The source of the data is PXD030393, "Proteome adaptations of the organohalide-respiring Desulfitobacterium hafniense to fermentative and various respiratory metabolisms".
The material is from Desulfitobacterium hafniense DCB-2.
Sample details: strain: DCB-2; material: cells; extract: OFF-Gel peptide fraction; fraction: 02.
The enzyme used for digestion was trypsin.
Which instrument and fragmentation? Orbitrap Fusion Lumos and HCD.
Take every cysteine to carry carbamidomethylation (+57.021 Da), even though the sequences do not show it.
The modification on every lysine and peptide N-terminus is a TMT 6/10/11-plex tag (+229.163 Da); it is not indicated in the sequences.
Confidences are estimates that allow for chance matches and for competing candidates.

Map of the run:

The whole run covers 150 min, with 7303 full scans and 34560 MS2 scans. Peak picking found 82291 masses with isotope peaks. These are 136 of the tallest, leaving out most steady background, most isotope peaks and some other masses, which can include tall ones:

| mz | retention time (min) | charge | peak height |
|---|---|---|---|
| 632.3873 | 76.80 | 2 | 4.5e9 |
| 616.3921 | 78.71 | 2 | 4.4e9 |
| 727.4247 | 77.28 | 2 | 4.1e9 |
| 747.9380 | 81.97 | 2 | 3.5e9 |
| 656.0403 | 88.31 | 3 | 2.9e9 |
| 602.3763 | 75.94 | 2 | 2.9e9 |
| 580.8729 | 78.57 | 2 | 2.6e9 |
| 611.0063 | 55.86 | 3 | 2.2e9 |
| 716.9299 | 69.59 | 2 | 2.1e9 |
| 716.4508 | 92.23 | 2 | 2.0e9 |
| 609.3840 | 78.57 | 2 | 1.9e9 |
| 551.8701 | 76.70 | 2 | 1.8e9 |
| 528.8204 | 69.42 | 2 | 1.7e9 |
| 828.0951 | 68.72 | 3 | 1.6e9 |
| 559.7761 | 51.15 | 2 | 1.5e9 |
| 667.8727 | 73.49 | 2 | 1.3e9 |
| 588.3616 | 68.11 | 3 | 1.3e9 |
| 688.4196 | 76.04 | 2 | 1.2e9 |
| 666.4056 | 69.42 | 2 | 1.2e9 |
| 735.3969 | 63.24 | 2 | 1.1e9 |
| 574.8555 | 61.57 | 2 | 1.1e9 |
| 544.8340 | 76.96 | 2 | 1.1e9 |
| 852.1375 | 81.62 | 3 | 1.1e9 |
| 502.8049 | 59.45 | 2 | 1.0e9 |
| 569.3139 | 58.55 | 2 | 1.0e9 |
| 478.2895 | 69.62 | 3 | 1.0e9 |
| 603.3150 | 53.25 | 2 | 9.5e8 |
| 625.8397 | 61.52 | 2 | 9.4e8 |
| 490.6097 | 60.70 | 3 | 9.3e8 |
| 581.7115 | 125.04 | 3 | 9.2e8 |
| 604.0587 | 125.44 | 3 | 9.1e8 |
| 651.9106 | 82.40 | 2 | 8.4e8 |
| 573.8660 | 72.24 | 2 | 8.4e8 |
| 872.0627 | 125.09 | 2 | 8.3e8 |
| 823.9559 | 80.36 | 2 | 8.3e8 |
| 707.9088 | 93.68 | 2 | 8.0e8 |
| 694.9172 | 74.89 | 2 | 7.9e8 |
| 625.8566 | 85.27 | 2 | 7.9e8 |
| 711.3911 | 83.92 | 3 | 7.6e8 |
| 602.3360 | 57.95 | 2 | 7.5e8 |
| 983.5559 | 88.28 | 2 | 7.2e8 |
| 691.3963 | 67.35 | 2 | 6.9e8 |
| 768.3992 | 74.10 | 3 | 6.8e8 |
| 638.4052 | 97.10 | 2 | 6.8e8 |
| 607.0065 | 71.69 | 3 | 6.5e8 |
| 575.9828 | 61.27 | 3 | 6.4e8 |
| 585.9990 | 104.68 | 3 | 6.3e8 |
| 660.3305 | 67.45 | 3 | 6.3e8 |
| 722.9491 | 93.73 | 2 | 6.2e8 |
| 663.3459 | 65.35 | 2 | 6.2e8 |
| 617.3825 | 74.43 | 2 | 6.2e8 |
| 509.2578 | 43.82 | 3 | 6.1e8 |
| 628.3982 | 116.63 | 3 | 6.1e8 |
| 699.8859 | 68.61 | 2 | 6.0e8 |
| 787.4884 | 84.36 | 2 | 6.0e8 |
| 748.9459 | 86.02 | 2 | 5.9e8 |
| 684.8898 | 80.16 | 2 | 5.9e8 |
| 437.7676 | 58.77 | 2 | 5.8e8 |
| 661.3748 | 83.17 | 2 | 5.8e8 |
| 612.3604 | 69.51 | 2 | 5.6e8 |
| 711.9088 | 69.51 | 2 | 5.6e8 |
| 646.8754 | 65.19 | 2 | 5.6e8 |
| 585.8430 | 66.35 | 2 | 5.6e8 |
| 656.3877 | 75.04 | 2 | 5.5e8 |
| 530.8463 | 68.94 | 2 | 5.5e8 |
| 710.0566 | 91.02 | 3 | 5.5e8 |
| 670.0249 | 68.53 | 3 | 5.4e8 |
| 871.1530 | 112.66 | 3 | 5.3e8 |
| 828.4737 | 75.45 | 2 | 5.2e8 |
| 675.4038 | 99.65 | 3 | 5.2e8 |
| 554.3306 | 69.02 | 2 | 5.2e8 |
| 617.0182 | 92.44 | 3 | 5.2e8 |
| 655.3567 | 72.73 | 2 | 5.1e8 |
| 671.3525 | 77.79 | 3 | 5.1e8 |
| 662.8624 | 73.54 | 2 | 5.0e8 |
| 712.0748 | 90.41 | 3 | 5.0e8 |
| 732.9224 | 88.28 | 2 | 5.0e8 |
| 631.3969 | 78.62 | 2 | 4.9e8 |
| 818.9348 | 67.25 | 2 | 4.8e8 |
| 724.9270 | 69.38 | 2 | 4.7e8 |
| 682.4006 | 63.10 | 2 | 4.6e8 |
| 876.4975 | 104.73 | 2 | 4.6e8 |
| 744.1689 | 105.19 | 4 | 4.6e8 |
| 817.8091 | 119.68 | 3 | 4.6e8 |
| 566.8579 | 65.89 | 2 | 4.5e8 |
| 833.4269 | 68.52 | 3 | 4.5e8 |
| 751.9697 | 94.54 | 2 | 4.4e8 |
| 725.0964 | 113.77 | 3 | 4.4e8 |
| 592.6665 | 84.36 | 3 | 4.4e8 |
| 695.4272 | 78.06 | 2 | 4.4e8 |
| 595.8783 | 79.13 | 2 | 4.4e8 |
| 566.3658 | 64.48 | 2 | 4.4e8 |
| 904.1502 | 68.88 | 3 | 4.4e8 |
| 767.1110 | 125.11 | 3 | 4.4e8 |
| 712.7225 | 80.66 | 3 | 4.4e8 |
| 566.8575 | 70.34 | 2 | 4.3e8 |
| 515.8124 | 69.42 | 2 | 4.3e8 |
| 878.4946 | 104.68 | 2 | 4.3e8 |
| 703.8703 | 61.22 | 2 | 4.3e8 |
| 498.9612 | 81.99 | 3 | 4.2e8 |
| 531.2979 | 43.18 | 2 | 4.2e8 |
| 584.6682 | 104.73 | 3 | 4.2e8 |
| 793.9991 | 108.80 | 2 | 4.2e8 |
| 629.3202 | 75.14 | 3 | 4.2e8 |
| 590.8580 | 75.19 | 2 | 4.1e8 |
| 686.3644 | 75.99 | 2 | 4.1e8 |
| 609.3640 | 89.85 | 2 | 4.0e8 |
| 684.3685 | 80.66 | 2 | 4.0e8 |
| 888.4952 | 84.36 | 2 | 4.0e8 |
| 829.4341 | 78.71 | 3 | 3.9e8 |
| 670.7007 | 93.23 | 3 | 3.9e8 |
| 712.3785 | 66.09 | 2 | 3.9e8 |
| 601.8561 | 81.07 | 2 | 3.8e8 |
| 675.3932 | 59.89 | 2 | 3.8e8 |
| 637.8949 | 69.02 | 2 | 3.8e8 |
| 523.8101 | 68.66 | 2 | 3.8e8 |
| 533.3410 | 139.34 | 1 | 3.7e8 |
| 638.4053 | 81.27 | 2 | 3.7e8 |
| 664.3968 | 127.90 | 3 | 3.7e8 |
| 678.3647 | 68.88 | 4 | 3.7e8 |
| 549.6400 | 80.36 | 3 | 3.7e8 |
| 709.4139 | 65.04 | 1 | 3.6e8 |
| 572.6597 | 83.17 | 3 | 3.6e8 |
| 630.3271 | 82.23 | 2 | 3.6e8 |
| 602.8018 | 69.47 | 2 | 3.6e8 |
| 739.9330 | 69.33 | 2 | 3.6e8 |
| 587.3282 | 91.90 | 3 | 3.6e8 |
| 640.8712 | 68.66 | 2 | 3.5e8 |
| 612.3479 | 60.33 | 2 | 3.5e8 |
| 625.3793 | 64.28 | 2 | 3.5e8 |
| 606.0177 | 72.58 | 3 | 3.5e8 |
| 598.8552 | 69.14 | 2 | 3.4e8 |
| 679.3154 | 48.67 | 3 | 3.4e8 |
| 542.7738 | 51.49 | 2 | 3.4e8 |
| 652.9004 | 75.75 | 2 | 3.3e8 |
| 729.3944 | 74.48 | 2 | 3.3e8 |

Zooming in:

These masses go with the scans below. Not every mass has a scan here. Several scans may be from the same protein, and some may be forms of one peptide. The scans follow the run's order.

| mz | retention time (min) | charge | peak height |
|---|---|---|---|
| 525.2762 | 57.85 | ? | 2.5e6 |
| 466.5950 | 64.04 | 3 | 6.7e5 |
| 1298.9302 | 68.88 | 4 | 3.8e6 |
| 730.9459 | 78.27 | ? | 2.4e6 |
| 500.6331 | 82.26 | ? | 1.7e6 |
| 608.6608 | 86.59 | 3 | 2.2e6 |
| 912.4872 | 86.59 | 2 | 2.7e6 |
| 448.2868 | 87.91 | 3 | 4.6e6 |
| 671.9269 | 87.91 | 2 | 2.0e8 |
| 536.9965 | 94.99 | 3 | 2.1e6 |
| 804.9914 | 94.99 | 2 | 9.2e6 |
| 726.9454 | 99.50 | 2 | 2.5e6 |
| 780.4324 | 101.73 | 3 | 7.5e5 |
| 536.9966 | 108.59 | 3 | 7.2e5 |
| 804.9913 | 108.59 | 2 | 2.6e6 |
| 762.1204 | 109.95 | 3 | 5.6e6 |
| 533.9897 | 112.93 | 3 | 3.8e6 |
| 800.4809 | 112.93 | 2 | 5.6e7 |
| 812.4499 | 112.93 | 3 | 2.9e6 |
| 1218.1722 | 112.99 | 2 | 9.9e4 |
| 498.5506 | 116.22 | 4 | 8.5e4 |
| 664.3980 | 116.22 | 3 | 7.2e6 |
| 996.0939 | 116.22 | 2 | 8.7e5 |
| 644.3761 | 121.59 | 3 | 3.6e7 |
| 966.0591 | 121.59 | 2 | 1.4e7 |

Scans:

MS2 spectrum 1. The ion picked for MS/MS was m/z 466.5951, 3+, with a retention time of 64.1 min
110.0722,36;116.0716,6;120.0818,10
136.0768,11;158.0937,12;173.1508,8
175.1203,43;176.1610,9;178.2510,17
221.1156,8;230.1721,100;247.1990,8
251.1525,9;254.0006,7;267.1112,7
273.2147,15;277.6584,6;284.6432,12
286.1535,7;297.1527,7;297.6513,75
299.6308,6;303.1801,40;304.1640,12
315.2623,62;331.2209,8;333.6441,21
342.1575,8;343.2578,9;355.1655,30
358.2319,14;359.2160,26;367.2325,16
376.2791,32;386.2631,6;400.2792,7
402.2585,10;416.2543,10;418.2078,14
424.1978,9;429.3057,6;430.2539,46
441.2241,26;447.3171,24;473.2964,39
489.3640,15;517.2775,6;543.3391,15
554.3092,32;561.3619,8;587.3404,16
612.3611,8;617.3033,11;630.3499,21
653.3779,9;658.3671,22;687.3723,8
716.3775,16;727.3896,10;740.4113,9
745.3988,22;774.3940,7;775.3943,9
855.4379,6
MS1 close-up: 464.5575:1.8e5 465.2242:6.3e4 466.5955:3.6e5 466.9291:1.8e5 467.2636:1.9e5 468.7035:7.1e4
Peak annotations:
mz,ion
175.1203,y1 +R
304.1640,y2 +E
441.2241,y3 +H
221.1156,y3^2+
554.3092,y4 +L
277.6584,y4^2+
653.3779,y5 +V
740.4113,y6 +S
855.4379,y7 +N(+0.98)
359.2160,b1 +E
430.2539,b2 +A
543.3391,b3 +I
658.3671,b4 +N(+0.98)
745.3988,b5 +S
158.0937,y1-NH3
286.1535,y2-H2O
424.1978,y3-NH3
727.3896,b5-H2O
331.2209,a1
402.2585,a2
110.0722,imm. H
230.1721,tag ion
Candidate: EAIN(+0.98)SVLHER (confidence 0.99)
Source protein: Putative transcriptional regulator, CopG family (Dhaf_1347, B8G285)

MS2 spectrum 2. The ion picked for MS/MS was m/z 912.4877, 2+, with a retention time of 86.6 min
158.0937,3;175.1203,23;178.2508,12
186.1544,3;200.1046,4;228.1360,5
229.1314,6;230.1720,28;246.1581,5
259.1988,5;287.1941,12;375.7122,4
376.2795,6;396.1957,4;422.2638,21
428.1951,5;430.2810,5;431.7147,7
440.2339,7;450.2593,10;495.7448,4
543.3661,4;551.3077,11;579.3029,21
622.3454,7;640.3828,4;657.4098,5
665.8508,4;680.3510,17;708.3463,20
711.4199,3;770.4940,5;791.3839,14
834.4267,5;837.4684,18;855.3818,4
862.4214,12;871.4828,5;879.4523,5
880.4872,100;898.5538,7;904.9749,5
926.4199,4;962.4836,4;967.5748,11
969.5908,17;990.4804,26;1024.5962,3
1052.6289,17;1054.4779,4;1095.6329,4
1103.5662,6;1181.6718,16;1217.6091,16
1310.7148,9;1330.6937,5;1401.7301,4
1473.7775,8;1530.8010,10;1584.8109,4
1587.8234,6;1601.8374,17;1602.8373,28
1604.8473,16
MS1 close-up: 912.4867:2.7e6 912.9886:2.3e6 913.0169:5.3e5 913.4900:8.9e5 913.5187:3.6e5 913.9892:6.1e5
Peak annotations:
mz,ion
175.1203,y1 +R
246.1581,y2 +A
430.2810,y4 +AI
543.3661,y5 +L
657.4098,y6 +N
770.4940,y7 +L
898.5538,y8 +Q
969.5908,y9 +A
287.1941,b1 +G
450.2593,b2 +Y
579.3029,b3 +E
708.3463,b4 +E
855.3818,b5 +M(+15.99)
926.4199,b6 +A
1054.4779,b7 +Q
158.0937,y1-NH3
229.1314,y2-NH3
640.3828,y6-NH3
1052.6289,y10-CH4SO
1181.6718,y11-CH4SO
1310.7148,y12-CH4SO
1473.7775,y13-CH4SO
791.3839,b5-CH4SO
862.4214,b6-CH4SO
990.4804,b7-CH4SO
1103.5662,b8-CH4SO
1217.6091,b9-CH4SO
1330.6937,b10-CH4SO
1401.7301,b11-CH4SO
259.1988,a1
422.2638,a2
551.3077,a3
680.3510,a4
880.4872,p-CH4SO^2+
230.1720,tag ion
Candidate: GYEEM(+15.99)AQLNLAIAR (confidence 0.99)
Source protein: Putative transcriptional regulator, CopG family (Dhaf_1347, B8G285)

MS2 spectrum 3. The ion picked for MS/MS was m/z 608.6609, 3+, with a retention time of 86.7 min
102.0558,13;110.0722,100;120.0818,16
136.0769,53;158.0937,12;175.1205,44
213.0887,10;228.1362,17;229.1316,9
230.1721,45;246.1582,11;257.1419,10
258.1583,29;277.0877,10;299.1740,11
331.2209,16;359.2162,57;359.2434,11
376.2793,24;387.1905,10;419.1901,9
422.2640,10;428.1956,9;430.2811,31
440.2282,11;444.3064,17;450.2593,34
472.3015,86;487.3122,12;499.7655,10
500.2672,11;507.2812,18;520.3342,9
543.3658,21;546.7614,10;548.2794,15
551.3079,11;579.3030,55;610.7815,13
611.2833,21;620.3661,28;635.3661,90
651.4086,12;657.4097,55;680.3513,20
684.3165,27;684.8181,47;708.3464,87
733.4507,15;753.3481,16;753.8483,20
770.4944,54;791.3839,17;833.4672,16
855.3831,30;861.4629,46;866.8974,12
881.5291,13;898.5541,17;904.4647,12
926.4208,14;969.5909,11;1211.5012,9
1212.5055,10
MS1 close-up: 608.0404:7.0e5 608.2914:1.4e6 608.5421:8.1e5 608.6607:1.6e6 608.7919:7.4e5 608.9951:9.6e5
Same neutral mass as scan 2, at another charge and at about the same time. Shared peaks include that scan's y1, y2, y4, y5, y6, y7, y8 and y9.
Peak annotations:
mz,ion
175.1205,y1 +R
246.1582,y2 +A
359.2434,y3 +I
430.2811,y4 +A
543.3658,y5 +L
657.4097,y6 +N
770.4944,y7 +L
898.5541,y8 +Q
969.5909,y9 +A
450.2593,b2 +GY
579.3030,b3 +E
708.3464,b4 +E
855.3831,b5 +M(+15.99)
926.4208,b6 +A
158.0937,y1-NH3
229.1316,y2-NH3
881.5291,y8-NH3
791.3839,b5-CH4SO
422.2640,a2
551.3079,a3
680.3513,a4
299.1740,int(NLA)
102.0558,imm. E
136.0769,imm. Y
230.1721,tag ion
Candidate: GYEEM(+15.99)AQLNLAIAR (confidence 0.99)
Source protein: Putative transcriptional regulator, CopG family (Dhaf_1347, B8G285)

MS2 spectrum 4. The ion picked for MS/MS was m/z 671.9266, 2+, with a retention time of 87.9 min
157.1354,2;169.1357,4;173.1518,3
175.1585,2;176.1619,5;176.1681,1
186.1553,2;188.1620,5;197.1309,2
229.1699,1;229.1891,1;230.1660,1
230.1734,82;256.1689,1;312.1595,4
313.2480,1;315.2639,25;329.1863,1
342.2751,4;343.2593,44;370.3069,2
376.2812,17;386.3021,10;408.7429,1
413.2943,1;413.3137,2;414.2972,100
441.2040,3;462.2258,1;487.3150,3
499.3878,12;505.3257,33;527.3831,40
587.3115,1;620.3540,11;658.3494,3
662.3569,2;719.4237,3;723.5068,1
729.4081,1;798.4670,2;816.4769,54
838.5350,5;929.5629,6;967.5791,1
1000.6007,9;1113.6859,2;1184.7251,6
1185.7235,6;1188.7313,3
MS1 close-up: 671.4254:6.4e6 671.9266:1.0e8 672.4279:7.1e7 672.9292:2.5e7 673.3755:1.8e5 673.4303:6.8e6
Peak annotations:
mz,ion
376.2812,y1 +K
505.3257,y2 +E
620.3540,y3 +D
719.4237,y4 +V
816.4769,y5 +P
408.7429,y5^2+
929.5629,y6 +I
1000.6007,y7 +A
343.2593,b1 +I
414.2972,b2 +A
527.3831,b3 +I
723.5068,b5 +PV
838.5350,b6 +D
967.5791,b7 +E
487.3150,y2-H2O
798.4670,y5-H2O
315.2639,a1
386.3021,a2
499.3878,a3
169.1357,int(PV-CO)
197.1309,int(PV)
312.1595,int(PVD)
441.2040,int(PVDE)
230.1734,tag ion
Candidate: IAIPVDEK (confidence 0.99)
Source protein: Dinitrogenase iron-molybdenum cofactor biosynthesis protein (Dhaf_1982, B8FRA7)

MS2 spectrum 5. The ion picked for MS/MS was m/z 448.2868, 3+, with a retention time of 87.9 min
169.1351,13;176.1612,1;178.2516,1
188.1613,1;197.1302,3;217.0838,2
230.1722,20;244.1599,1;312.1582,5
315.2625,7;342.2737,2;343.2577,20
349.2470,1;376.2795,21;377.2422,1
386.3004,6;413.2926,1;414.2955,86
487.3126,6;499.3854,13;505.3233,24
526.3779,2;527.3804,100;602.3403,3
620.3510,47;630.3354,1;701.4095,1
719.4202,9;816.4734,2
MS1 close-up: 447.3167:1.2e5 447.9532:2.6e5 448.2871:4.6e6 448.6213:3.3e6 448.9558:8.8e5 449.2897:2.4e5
The same neutral mass as scan 4, in a different charge state and at about the same time. The peaks in common include that scan's b1, b2, b3, y1, y2, y3, y4 and y5.
Peak annotations:
mz,ion
376.2795,y1 +K
505.3233,y2 +E
620.3510,y3 +D
719.4202,y4 +V
816.4734,y5 +P
343.2577,b1 +I
414.2955,b2 +A
527.3804,b3 +I
487.3126,y2-H2O
244.1599,y2-H2O^2+
602.3403,y3-H2O
701.4095,y4-H2O
315.2625,a1
386.3004,a2
499.3854,a3
169.1351,int(PV-CO)
197.1302,int(PV)
312.1582,int(PVD)
230.1722,tag ion
Candidate: IAIPVDEK (confidence 0.99)
Source protein: Dinitrogenase iron-molybdenum cofactor biosynthesis protein (Dhaf_1982, B8FRA7)

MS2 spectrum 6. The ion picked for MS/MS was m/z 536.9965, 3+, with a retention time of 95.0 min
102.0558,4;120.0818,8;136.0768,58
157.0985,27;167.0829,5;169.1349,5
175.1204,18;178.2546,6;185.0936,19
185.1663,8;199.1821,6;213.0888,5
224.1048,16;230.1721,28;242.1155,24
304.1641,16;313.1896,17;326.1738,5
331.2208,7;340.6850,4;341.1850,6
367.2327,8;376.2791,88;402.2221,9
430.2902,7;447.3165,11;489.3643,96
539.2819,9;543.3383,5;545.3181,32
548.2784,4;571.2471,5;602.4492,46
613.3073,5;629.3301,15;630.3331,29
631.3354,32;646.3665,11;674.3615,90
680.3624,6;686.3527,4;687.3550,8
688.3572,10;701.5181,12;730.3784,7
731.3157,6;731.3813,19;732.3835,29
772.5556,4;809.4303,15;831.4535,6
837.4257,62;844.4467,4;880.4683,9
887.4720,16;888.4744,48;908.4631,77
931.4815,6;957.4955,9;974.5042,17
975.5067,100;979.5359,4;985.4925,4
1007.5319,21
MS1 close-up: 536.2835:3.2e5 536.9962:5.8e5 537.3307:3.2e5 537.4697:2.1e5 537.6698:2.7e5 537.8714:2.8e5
Peak annotations:
mz,ion
376.2791,y1 +K
489.3643,y2 +I
602.4492,y3 +I
701.5181,y4 +V
772.5556,y5 +A
331.2208,b1 +T
430.2902,b2 +V
545.3181,b3 +D
674.3615,b4 +E
837.4257,b5 +Y
908.4631,b6 +A
1007.5319,b7 +V
646.3665,a4
809.4303,a5
880.4683,a6
979.5359,a7
102.0558,imm. E
136.0768,imm. Y
230.1721,tag ion
Candidate: TVDEYAVIIK (confidence 0.99)
Source protein: Type III pantothenate kinase (coaX, B8FZE5)

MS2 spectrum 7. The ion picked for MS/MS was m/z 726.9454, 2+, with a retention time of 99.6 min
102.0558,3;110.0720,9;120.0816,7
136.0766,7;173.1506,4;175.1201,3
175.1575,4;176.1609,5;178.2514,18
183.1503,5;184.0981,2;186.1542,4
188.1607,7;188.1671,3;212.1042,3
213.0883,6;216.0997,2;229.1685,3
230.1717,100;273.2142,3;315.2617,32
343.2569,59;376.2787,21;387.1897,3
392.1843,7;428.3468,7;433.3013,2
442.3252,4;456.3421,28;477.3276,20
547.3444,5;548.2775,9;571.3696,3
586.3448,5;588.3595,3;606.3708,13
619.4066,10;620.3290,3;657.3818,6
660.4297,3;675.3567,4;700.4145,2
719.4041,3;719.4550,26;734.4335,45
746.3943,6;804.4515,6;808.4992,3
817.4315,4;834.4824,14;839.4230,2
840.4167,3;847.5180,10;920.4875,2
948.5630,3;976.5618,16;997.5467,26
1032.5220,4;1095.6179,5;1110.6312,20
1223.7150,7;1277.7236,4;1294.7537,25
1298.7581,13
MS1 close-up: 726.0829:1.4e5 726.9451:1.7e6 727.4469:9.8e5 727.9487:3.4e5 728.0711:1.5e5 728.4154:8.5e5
Peak annotations:
mz,ion
376.2787,y1 +K
477.3276,y2 +T
606.3708,y3 +E
719.4550,y4 +L
834.4824,y5 +D
997.5467,y6 +Y
1110.6312,y7 +I
343.2569,b1 +L
456.3421,b2 +I
619.4066,b3 +Y
734.4335,b4 +D
847.5180,b5 +L
976.5618,b6 +E
588.3595,y3-H2O
315.2617,a1
428.3468,a2
948.5630,a6
392.1843,int(IYD)
102.0558,imm. E
136.0766,imm. Y
230.1717,tag ion
Candidate: LIYDLETK (confidence 0.99)
Source protein: Dinitrogenase iron-molybdenum cofactor biosynthesis protein (Dhaf_1982, B8FRA7)

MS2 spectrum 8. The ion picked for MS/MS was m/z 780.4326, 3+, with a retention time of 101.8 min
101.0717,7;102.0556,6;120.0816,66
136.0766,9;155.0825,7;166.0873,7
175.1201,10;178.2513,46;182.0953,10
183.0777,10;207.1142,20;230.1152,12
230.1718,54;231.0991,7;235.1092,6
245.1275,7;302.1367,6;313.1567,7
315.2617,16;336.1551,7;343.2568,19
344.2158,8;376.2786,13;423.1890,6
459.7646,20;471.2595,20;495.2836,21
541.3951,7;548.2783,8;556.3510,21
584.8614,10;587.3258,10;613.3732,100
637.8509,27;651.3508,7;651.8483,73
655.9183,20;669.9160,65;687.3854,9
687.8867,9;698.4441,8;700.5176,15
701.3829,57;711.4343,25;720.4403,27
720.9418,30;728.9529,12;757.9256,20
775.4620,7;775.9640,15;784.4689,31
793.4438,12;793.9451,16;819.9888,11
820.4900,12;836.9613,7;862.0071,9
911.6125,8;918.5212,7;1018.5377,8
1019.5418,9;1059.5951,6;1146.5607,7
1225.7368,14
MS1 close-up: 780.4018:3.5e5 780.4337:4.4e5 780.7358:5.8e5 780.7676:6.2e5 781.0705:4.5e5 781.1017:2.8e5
Peak annotations:
mz,ion
166.0873,y1 +F
313.1567,y2 +F
343.2568,b1 +I
700.5176,b2 +K
911.6125,b4 +PN
556.3510,b6^2+ +AE
584.8614,b7^2+ +G
1225.7368,b8 +G
613.3732,b8^2+
669.9160,b9^2+ +I
720.4403,b10^2+ +T
784.4689,b11^2+ +Q
819.9888,b12^2+ +A
711.4343,b10-H2O^2+
775.4620,b11-H2O^2+
315.2617,a1
207.1142,int(SF-CO)
230.1152,int(TQ)
231.0991,int(TE)
235.1092,int(SF)
302.1367,int(ATE)
101.0717,imm. Q
102.0556,imm. E
120.0816,imm. F
230.1718,tag ion
720.9418,b10^2+ 13C
820.4900,b12^2+ 13C
Candidate: IKPNAEGGITQATEASFF (confidence 0.99)
Source protein: Uncharacterized protein (Dhaf_2784, B8FX89)

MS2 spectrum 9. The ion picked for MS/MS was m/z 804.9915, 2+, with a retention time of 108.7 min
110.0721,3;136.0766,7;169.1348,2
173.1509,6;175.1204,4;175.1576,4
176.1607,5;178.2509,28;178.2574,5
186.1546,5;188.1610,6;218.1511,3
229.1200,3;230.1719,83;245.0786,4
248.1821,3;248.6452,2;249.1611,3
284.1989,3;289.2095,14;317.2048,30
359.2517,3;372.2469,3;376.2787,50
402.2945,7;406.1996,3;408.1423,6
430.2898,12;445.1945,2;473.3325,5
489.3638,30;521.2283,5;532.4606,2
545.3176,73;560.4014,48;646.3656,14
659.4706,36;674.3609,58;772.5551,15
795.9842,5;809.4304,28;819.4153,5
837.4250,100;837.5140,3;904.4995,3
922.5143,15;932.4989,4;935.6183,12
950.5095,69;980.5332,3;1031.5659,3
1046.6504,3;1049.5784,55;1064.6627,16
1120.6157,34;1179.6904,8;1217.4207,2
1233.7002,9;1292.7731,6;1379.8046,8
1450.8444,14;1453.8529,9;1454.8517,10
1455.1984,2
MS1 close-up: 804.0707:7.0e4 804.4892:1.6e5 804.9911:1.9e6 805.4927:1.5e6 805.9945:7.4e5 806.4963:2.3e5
Same neutral mass as scan 6, in a different charge state, but 14 min later. The peaks in common include that scan's b2, b3, b4, b5, y1, y2 and y5.
Peak annotations:
mz,ion
376.2787,y1 +K
489.3638,y2 +I
772.5551,y5 +AVI
935.6183,y6 +Y
1064.6627,y7 +E
1179.6904,y8 +D
430.2898,b2 +TV
545.3176,b3 +D
674.3609,b4 +E
837.4250,b5 +Y
1120.6157,b8 +AVI
1233.7002,b9 +I
359.2517,y1-NH3
1046.6504,y7-H2O
819.4153,b5-H2O
402.2945,a2
646.3656,a4
809.4304,a5
795.9842,p-H2O^2+
245.0786,int(DE)
284.1989,int(AVI)
408.1423,int(DEY)
136.0766,imm. Y
230.1719,tag ion
Candidate: TVDEYAVIIK (confidence 0.99)
Source protein: Type III pantothenate kinase (coaX, B8FZE5)

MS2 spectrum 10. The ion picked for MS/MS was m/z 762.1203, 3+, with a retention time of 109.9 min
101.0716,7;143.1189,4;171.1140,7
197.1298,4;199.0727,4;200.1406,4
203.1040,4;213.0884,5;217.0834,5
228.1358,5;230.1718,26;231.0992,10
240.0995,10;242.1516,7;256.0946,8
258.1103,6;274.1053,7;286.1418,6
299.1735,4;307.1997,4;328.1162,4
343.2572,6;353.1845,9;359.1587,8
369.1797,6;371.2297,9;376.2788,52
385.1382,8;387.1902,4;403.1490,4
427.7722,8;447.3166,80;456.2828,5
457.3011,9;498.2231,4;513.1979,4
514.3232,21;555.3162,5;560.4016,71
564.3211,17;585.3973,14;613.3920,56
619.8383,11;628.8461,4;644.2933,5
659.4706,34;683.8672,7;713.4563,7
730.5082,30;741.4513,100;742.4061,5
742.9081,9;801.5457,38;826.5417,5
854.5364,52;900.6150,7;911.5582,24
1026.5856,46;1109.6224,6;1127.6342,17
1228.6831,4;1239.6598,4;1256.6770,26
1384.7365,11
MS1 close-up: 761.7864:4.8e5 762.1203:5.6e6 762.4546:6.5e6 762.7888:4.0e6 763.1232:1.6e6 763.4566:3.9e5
Peak annotations:
mz,ion
376.2788,y1 +K
447.3166,y2 +A
560.4016,y3 +L
659.4706,y4 +V
730.5082,y5 +A
801.5457,y6 +A
900.6150,y7 +V
343.2572,b1 +L
457.3011,b2 +N
514.3232,b3 +G
613.3920,b4 +V
741.4513,b5 +Q
854.5364,b6 +L
911.5582,b7 +G
1026.5856,b8 +D
1127.6342,b9 +T
1256.6770,b10 +E
1384.7365,b11 +Q
1109.6224,b9-H2O
1239.6598,b10-NH3
585.3973,a4
713.4563,a5
826.5417,a6
1228.6831,a10
143.1189,int(LG-CO)
171.1140,int(LG)
199.0727,int(DT-H2O)
200.1406,int(VQ-CO)
203.1040,int(TE-CO)
213.0884,int(TE-H2O)
217.0834,int(DT)
228.1358,int(VQ)
231.0992,int(TE)
240.0995,int(EQ-H2O)
242.1516,int(QL)
256.0946,int(GDT-H2O)
258.1103,int(EQ)
274.1053,int(GDT)
286.1418,int(LGD)
299.1735,int(QLG)
359.1587,int(TEQ)
387.1902,int(LGDT)
403.1490,int(GDTE)
101.0716,imm. Q
230.1718,tag ion
Candidate: LNGVQLGDTEQVAAVLAK (confidence 0.99)
Source protein: Uncharacterized protein (Dhaf_3033, B8FZZ5)

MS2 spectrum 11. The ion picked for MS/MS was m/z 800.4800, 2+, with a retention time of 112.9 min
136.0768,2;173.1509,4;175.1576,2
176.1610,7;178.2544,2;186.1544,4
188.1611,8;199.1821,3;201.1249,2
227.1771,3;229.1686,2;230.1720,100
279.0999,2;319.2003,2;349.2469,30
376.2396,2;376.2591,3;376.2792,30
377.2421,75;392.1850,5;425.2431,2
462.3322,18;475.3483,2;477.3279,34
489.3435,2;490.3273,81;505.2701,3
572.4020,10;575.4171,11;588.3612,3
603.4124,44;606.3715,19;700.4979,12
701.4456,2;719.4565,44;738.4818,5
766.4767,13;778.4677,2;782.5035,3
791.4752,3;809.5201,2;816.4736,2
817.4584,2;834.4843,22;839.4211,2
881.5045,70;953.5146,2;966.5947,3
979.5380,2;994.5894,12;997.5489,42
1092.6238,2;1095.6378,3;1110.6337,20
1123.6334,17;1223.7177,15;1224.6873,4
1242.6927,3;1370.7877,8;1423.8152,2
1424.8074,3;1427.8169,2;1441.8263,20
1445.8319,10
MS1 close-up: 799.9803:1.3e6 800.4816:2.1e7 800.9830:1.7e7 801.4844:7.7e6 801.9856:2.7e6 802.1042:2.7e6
Relative to scan 7, the neutral mass is about 147.07 Da heavier. Shared peaks include that scan's y1, y2, y3, y4, y5, y6 and y7. Moved by the same mass: scan 7's b1 to 490.3273 (b2 here), b2 to 603.4124 (b3 here), b3 to 766.4767 (b4 here), b4 to 881.5045 (b5 here), b5 to 994.5894 (b6 here).
Peak annotations:
mz,ion
376.2792,y1 +K
477.3279,y2 +T
606.3715,y3 +E
719.4565,y4 +L
834.4843,y5 +D
997.5489,y6 +Y
1110.6337,y7 +I
1223.7177,y8 +L
377.2421,b1 +F
490.3273,b2 +L
603.4124,b3 +I
766.4767,b4 +Y
881.5045,b5 +D
994.5894,b6 +L
1123.6334,b7 +E
1224.6873,b8 +T
588.3612,y3-H2O
701.4456,y4-H2O
816.4736,y5-H2O
817.4584,y5-NH3
979.5380,y6-H2O
1092.6238,y7-H2O
349.2469,a1
462.3322,a2
575.4171,a3
738.4818,a4
966.5947,a6
1095.6378,a7
791.4752,p-H2O^2+
199.1821,int(LI-CO)
227.1771,int(LI)
279.0999,int(YD)
392.1850,int(IYD)
505.2701,int(LIYD)
136.0768,imm. Y
230.1720,tag ion
Candidate: FLIYDLETK (confidence 0.99)
Source protein: Dinitrogenase iron-molybdenum cofactor biosynthesis protein (Dhaf_1982, B8FRA7)

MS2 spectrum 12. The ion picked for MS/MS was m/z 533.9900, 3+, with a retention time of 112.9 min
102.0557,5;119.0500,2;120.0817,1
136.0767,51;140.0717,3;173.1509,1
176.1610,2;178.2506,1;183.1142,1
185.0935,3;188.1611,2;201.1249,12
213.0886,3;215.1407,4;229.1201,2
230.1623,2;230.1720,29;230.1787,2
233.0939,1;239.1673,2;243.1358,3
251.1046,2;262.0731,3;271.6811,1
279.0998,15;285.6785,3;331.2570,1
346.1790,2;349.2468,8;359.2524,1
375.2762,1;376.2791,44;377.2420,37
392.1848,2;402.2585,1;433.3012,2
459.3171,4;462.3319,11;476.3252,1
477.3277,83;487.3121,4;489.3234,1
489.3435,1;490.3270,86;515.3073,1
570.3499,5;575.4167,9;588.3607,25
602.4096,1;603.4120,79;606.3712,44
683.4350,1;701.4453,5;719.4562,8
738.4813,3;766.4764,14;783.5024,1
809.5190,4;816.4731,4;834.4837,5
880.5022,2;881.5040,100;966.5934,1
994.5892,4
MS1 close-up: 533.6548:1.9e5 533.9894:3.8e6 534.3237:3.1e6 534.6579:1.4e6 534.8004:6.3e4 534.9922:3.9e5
The same neutral mass as scan 11, at another charge and at about the same time. Recurring here: scan 11's b4, b5, b6, y1, y2, y3, y4 and y5.
Peak annotations:
mz,ion
376.2791,y1 +K
477.3277,y2 +T
239.1673,y2^2+
606.3712,y3 +E
719.4562,y4 +L
834.4837,y5 +D
377.2420,b1 +F
490.3270,b2 +L
603.4120,b3 +I
766.4764,b4 +Y
881.5040,b5 +D
994.5892,b6 +L
359.2524,y1-NH3
459.3171,y2-H2O
230.1623,y2-H2O^2+
588.3607,y3-H2O
701.4453,y4-H2O
816.4731,y5-H2O
349.2468,a1
462.3319,a2
575.4167,a3
738.4813,a4
966.5934,a6
201.1249,int(DL-CO)
215.1407,int(LE-CO)
229.1201,int(DL)
243.1358,int(LE)
251.1046,int(YD-CO)
279.0998,int(YD)
392.1848,int(IYD)
102.0557,imm. E
120.0817,imm. F
136.0767,imm. Y
230.1720,tag ion
Candidate: FLIYDLETK (confidence 0.99)
Source protein: Dinitrogenase iron-molybdenum cofactor biosynthesis protein (Dhaf_1982, B8FRA7)

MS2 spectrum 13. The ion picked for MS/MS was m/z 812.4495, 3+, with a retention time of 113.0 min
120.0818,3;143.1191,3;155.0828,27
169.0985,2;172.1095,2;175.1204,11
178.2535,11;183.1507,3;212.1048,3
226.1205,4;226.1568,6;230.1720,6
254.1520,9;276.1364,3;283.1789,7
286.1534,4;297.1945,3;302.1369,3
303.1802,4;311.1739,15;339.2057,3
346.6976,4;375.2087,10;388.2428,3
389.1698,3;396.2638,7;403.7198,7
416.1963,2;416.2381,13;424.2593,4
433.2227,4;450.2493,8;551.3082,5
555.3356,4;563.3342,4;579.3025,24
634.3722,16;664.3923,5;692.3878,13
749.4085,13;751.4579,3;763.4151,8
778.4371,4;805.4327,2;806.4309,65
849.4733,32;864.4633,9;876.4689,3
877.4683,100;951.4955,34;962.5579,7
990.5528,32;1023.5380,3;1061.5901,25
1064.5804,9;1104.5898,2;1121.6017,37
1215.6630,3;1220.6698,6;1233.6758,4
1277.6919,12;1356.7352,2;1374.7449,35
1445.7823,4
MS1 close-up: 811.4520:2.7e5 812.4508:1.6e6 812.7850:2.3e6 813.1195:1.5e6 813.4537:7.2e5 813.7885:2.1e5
Peak annotations:
mz,ion
175.1204,y1 +R
303.1802,y2 +Q
450.2493,y3 +F
563.3342,y4 +L
634.3722,y5 +A
763.4151,y6 +E
864.4633,y7 +T
951.4955,y8 +S
1064.5804,y9 +I
1121.6017,y10 +G
1220.6698,y11 +V
1277.6919,y12 +G
1374.7449,y13 +P
1445.7823,y14 +A
416.2381,b2 +GE
579.3025,b3 +Y
692.3878,b4 +L
749.4085,b5 +G
806.4309,b6 +G
877.4683,b7 +A
990.5528,b8 +I
1061.5901,b9 +A
1215.6630,b11 +PG
286.1534,y2-NH3
433.2227,y3-NH3
1356.7352,y13-H2O
388.2428,a2
551.3082,a3
664.3923,a4
778.4371,a6
849.4733,a7
962.5579,a8
155.0828,int(PG)
169.0985,int(AP)
226.1205,int(APG)
254.1520,int(PGV)
276.1364,int(FQ)
302.1369,int(TEA)
311.1739,int(PGVG)
339.2057,int(IAPG)
389.1698,int(STEA)
424.2593,int(PGVGI)
120.0818,imm. F
230.1720,tag ion
Candidate: GEYLGGAIAPGVGISTEALFQR (confidence 0.99)
Source protein: Type III pantothenate kinase (coaX, B8FZE5)

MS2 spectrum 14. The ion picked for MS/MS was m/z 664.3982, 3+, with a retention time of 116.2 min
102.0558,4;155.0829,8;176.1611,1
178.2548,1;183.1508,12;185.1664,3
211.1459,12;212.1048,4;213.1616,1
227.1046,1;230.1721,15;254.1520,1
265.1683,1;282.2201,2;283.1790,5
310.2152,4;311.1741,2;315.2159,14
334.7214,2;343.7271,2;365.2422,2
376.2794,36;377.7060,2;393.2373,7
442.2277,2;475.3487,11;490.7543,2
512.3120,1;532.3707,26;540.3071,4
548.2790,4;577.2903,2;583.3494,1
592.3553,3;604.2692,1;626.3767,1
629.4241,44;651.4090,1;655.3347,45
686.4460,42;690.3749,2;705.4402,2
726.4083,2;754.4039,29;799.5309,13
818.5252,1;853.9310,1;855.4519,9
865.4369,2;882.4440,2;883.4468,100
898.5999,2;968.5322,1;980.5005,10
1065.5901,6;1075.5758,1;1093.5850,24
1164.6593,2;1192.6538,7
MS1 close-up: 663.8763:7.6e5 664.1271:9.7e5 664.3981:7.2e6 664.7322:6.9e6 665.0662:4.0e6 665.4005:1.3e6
Peak annotations:
mz,ion
376.2794,y1 +K
475.3487,y2 +V
532.3707,y3 +G
629.4241,y4 +P
315.2159,y4^2+
686.4460,y5 +G
343.7271,y5^2+
799.5309,y6 +I
898.5999,y7 +V
393.2373,b1 +Y
540.3071,b2 +F
655.3347,b3 +D
754.4039,b4 +V
883.4468,b5 +E
980.5005,b6 +P
1093.5850,b7 +L
1192.6538,b8 +V
865.4369,b5-H2O
1075.5758,b7-H2O
365.2422,a1
512.3120,a2
726.4083,a4
855.4519,a5
1065.5901,a7
1164.6593,a8
155.0829,int(GP)
183.1508,int(PL-CO)
185.1664,int(LV-CO)
211.1459,int(PL)
212.1048,int(GPG)
213.1616,int(LV)
227.1046,int(EP)
254.1520,int(PGV)
310.2152,int(PLV)
311.1741,int(GPGV)
102.0558,imm. E
230.1721,tag ion
Candidate: YFDVEPLVIGPGVK (confidence 0.99)
Source protein: Type III pantothenate kinase (coaX, B8FZE5)

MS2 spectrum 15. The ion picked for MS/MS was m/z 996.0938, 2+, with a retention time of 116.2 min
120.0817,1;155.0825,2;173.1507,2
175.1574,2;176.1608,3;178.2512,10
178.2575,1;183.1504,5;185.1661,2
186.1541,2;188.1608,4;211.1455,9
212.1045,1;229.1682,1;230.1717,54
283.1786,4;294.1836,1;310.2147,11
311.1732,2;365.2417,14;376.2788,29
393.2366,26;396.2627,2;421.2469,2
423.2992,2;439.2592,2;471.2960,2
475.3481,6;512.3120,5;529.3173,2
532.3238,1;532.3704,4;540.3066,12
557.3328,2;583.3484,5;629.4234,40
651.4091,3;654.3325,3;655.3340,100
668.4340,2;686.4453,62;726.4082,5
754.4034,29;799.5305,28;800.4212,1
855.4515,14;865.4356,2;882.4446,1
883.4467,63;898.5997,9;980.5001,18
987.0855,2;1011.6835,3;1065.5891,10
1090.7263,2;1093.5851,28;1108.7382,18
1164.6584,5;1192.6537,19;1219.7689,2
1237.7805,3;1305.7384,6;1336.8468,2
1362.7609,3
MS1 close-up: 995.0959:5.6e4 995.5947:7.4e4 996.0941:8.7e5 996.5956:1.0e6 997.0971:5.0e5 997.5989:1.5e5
The same neutral mass as scan 14, in a different charge state and at about the same time. Recurring here: scan 14's b8, y1, y2, y3, y4, y5, y6 and y7.
Peak annotations:
mz,ion
376.2788,y1 +K
475.3481,y2 +V
532.3704,y3 +G
629.4234,y4 +P
686.4453,y5 +G
799.5305,y6 +I
898.5997,y7 +V
1011.6835,y8 +L
1108.7382,y9 +P
1237.7805,y10 +E
1336.8468,y11 +V
393.2366,b1 +Y
540.3066,b2 +F
655.3340,b3 +D
754.4034,b4 +V
883.4467,b5 +E
980.5001,b6 +P
1093.5851,b7 +L
1192.6537,b8 +V
1305.7384,b9 +I
1362.7609,b10 +G
1219.7689,y10-H2O
865.4356,b5-H2O
365.2417,a1
512.3120,a2
726.4082,a4
855.4515,a5
1065.5891,a7
1164.6584,a8
987.0855,p-H2O^2+
155.0825,int(GP)
183.1504,int(PL-CO)
211.1455,int(PL)
212.1045,int(GPG)
310.2147,int(PLV)
311.1732,int(GPGV)
423.2992,int(PLVI)
439.2592,int(VEPL)
120.0817,imm. F
230.1717,tag ion
Candidate: YFDVEPLVIGPGVK (confidence 0.99)
Source protein: Type III pantothenate kinase (coaX, B8FZE5)

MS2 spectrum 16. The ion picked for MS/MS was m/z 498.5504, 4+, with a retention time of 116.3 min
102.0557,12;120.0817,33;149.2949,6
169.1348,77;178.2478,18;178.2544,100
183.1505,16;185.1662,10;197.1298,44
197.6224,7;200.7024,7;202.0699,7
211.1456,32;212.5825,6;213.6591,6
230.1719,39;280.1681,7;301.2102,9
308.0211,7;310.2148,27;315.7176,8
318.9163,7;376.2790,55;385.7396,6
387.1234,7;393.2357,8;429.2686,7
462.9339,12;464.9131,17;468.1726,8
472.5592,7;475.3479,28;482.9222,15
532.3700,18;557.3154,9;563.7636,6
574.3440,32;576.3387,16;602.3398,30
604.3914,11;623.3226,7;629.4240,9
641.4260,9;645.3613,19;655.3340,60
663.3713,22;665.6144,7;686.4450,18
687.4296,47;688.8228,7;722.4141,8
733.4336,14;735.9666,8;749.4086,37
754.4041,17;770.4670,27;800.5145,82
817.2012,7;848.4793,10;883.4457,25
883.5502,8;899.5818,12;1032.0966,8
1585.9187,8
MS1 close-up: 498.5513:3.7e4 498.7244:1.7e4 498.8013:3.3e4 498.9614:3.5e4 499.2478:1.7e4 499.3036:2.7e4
Same neutral mass as scan 14, in a different charge state and at about the same time. The peaks in common include that scan's b3, b4, b5, y1, y2, y3, y4 and y5.
Peak annotations:
mz,ion
376.2790,y1 +K
475.3479,y2 +V
532.3700,y3 +G
629.4240,y4 +P
686.4450,y5 +G
393.2357,b1 +Y
655.3340,b3 +FD
754.4041,b4 +V
883.4457,b5 +E
310.2148,int(PLV)
102.0557,imm. E
120.0817,imm. F
230.1719,tag ion
Candidate: YFDVEPLVIGPGVK (confidence 0.99)
Source protein: Type III pantothenate kinase (coaX, B8FZE5)

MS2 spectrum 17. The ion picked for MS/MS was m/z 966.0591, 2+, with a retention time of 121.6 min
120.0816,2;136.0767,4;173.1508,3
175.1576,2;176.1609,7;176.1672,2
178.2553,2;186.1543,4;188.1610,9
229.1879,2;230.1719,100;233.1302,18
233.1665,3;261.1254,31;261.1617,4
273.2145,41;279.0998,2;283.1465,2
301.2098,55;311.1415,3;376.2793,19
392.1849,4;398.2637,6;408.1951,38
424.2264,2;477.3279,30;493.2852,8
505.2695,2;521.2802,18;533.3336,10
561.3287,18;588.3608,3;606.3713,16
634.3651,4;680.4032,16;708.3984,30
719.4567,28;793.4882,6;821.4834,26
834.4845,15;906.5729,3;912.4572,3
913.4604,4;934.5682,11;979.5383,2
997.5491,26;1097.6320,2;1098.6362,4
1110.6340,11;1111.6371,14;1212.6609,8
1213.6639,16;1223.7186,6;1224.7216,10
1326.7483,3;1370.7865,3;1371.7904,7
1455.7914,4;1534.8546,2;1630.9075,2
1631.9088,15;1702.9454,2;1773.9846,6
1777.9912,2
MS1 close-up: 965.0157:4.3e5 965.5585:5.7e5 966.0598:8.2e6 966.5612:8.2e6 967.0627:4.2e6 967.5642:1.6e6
Relative to scan 12, this peptide measures about 331.16 Da heavier. Shared peaks include that scan's y1, y2, y3, y4 and y5. Shifted by that mass: scan 12's b1 to 708.3984 (b4 here), b2 to 821.4834 (b5 here), b3 to 934.5682 (b6 here), b4 to 1097.6320 (b7 here), b5 to 1212.6609 (b8 here).
Peak annotations:
mz,ion
376.2793,y1 +K
477.3279,y2 +T
606.3713,y3 +E
719.4567,y4 +L
834.4845,y5 +D
997.5491,y6 +Y
1110.6340,y7 +I
1223.7186,y8 +L
1370.7865,y9 +F
1630.9075,y11 +PY
301.2098,b1 +A
398.2637,b2 +P
561.3287,b3 +Y
708.3984,b4 +F
821.4834,b5 +L
934.5682,b6 +I
1097.6320,b7 +Y
1212.6609,b8 +D
588.3608,y3-H2O
979.5383,y6-H2O
273.2145,a1
533.3336,a3
680.4032,a4
793.4882,a5
906.5729,a6
233.1302,int(PY-CO)
233.1665,int(FL-CO)
261.1254,int(PY)
261.1617,int(FL)
279.0998,int(YD)
283.1465,int(YF-CO)
311.1415,int(YF)
392.1849,int(IYD)
408.1951,int(PYF)
424.2264,int(YFL)
505.2695,int(LIYD)
521.2802,int(PYFL)
634.3651,int(PYFLI)
120.0816,imm. F
136.0767,imm. Y
230.1719,tag ion
1111.6371,y7 13C
Candidate: APYFLIYDLETK (confidence 0.99)
Source protein: Dinitrogenase iron-molybdenum cofactor biosynthesis protein (Dhaf_1982, B8FRA7)

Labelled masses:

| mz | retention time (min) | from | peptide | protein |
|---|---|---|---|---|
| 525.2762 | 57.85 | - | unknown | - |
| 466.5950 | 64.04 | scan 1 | EAIN(+0.98)SVLHER | Putative transcriptional regulator, CopG family (B8G285) |
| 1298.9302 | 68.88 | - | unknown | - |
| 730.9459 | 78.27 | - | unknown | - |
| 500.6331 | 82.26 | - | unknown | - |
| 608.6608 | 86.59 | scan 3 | GYEEM(+15.99)AQLNLAIAR | Putative transcriptional regulator, CopG family (B8G285) |
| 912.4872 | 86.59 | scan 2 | GYEEM(+15.99)AQLNLAIAR | Putative transcriptional regulator, CopG family (B8G285) |
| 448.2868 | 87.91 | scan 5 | IAIPVDEK | Dinitrogenase iron-molybdenum cofactor biosynthesis protein (B8FRA7) |
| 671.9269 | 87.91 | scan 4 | IAIPVDEK | Dinitrogenase iron-molybdenum cofactor biosynthesis protein (B8FRA7) |
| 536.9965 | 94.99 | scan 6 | TVDEYAVIIK | coaX |
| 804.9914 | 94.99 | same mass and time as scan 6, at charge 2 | TVDEYAVIIK | coaX |
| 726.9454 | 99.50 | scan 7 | LIYDLETK | Dinitrogenase iron-molybdenum cofactor biosynthesis protein (B8FRA7) |
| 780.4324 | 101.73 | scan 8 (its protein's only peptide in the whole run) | IKPNAEGGITQATEASFF | Uncharacterized protein (B8FX89) (rests on one peptide) |
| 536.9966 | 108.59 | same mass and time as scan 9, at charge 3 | TVDEYAVIIK | coaX |
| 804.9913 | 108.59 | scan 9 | TVDEYAVIIK | coaX |
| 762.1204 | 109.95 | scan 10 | LNGVQLGDTEQVAAVLAK | Uncharacterized protein (B8FZZ5) |
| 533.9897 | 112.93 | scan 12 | FLIYDLETK | Dinitrogenase iron-molybdenum cofactor biosynthesis protein (B8FRA7) |
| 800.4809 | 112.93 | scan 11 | FLIYDLETK | Dinitrogenase iron-molybdenum cofactor biosynthesis protein (B8FRA7) |
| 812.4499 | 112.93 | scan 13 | GEYLGGAIAPGVGISTEALFQR | coaX |
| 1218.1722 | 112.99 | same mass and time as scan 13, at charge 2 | GEYLGGAIAPGVGISTEALFQR | coaX |
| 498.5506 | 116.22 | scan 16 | YFDVEPLVIGPGVK | coaX |
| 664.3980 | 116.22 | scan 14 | YFDVEPLVIGPGVK | coaX |
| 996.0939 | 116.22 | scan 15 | YFDVEPLVIGPGVK | coaX |
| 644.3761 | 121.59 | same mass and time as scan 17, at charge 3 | APYFLIYDLETK | Dinitrogenase iron-molybdenum cofactor biosynthesis protein (B8FRA7) |
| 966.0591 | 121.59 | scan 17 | APYFLIYDLETK | Dinitrogenase iron-molybdenum cofactor biosynthesis protein (B8FRA7) |

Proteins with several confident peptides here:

- Scans 1, 2 and 3: 2 peptides of Putative transcriptional regulator, CopG family (Dhaf_1347, B8G285). These scans cover residues 36-45 and 57-70 of its 92 residues.
- Scans 4, 5, 7, 11, 12 and 17: 4 peptides of Dinitrogenase iron-molybdenum cofactor biosynthesis protein (Dhaf_1982, B8FRA7). These scans cover residues 3-10 and 23-34 of its 122 residues.
- Scans 6, 9, 13, 14, 15 and 16: 3 peptides of Type III pantothenate kinase (coaX, B8FZE5). These scans cover residues 35-44, 80-93 and 143-164 of its 258 residues.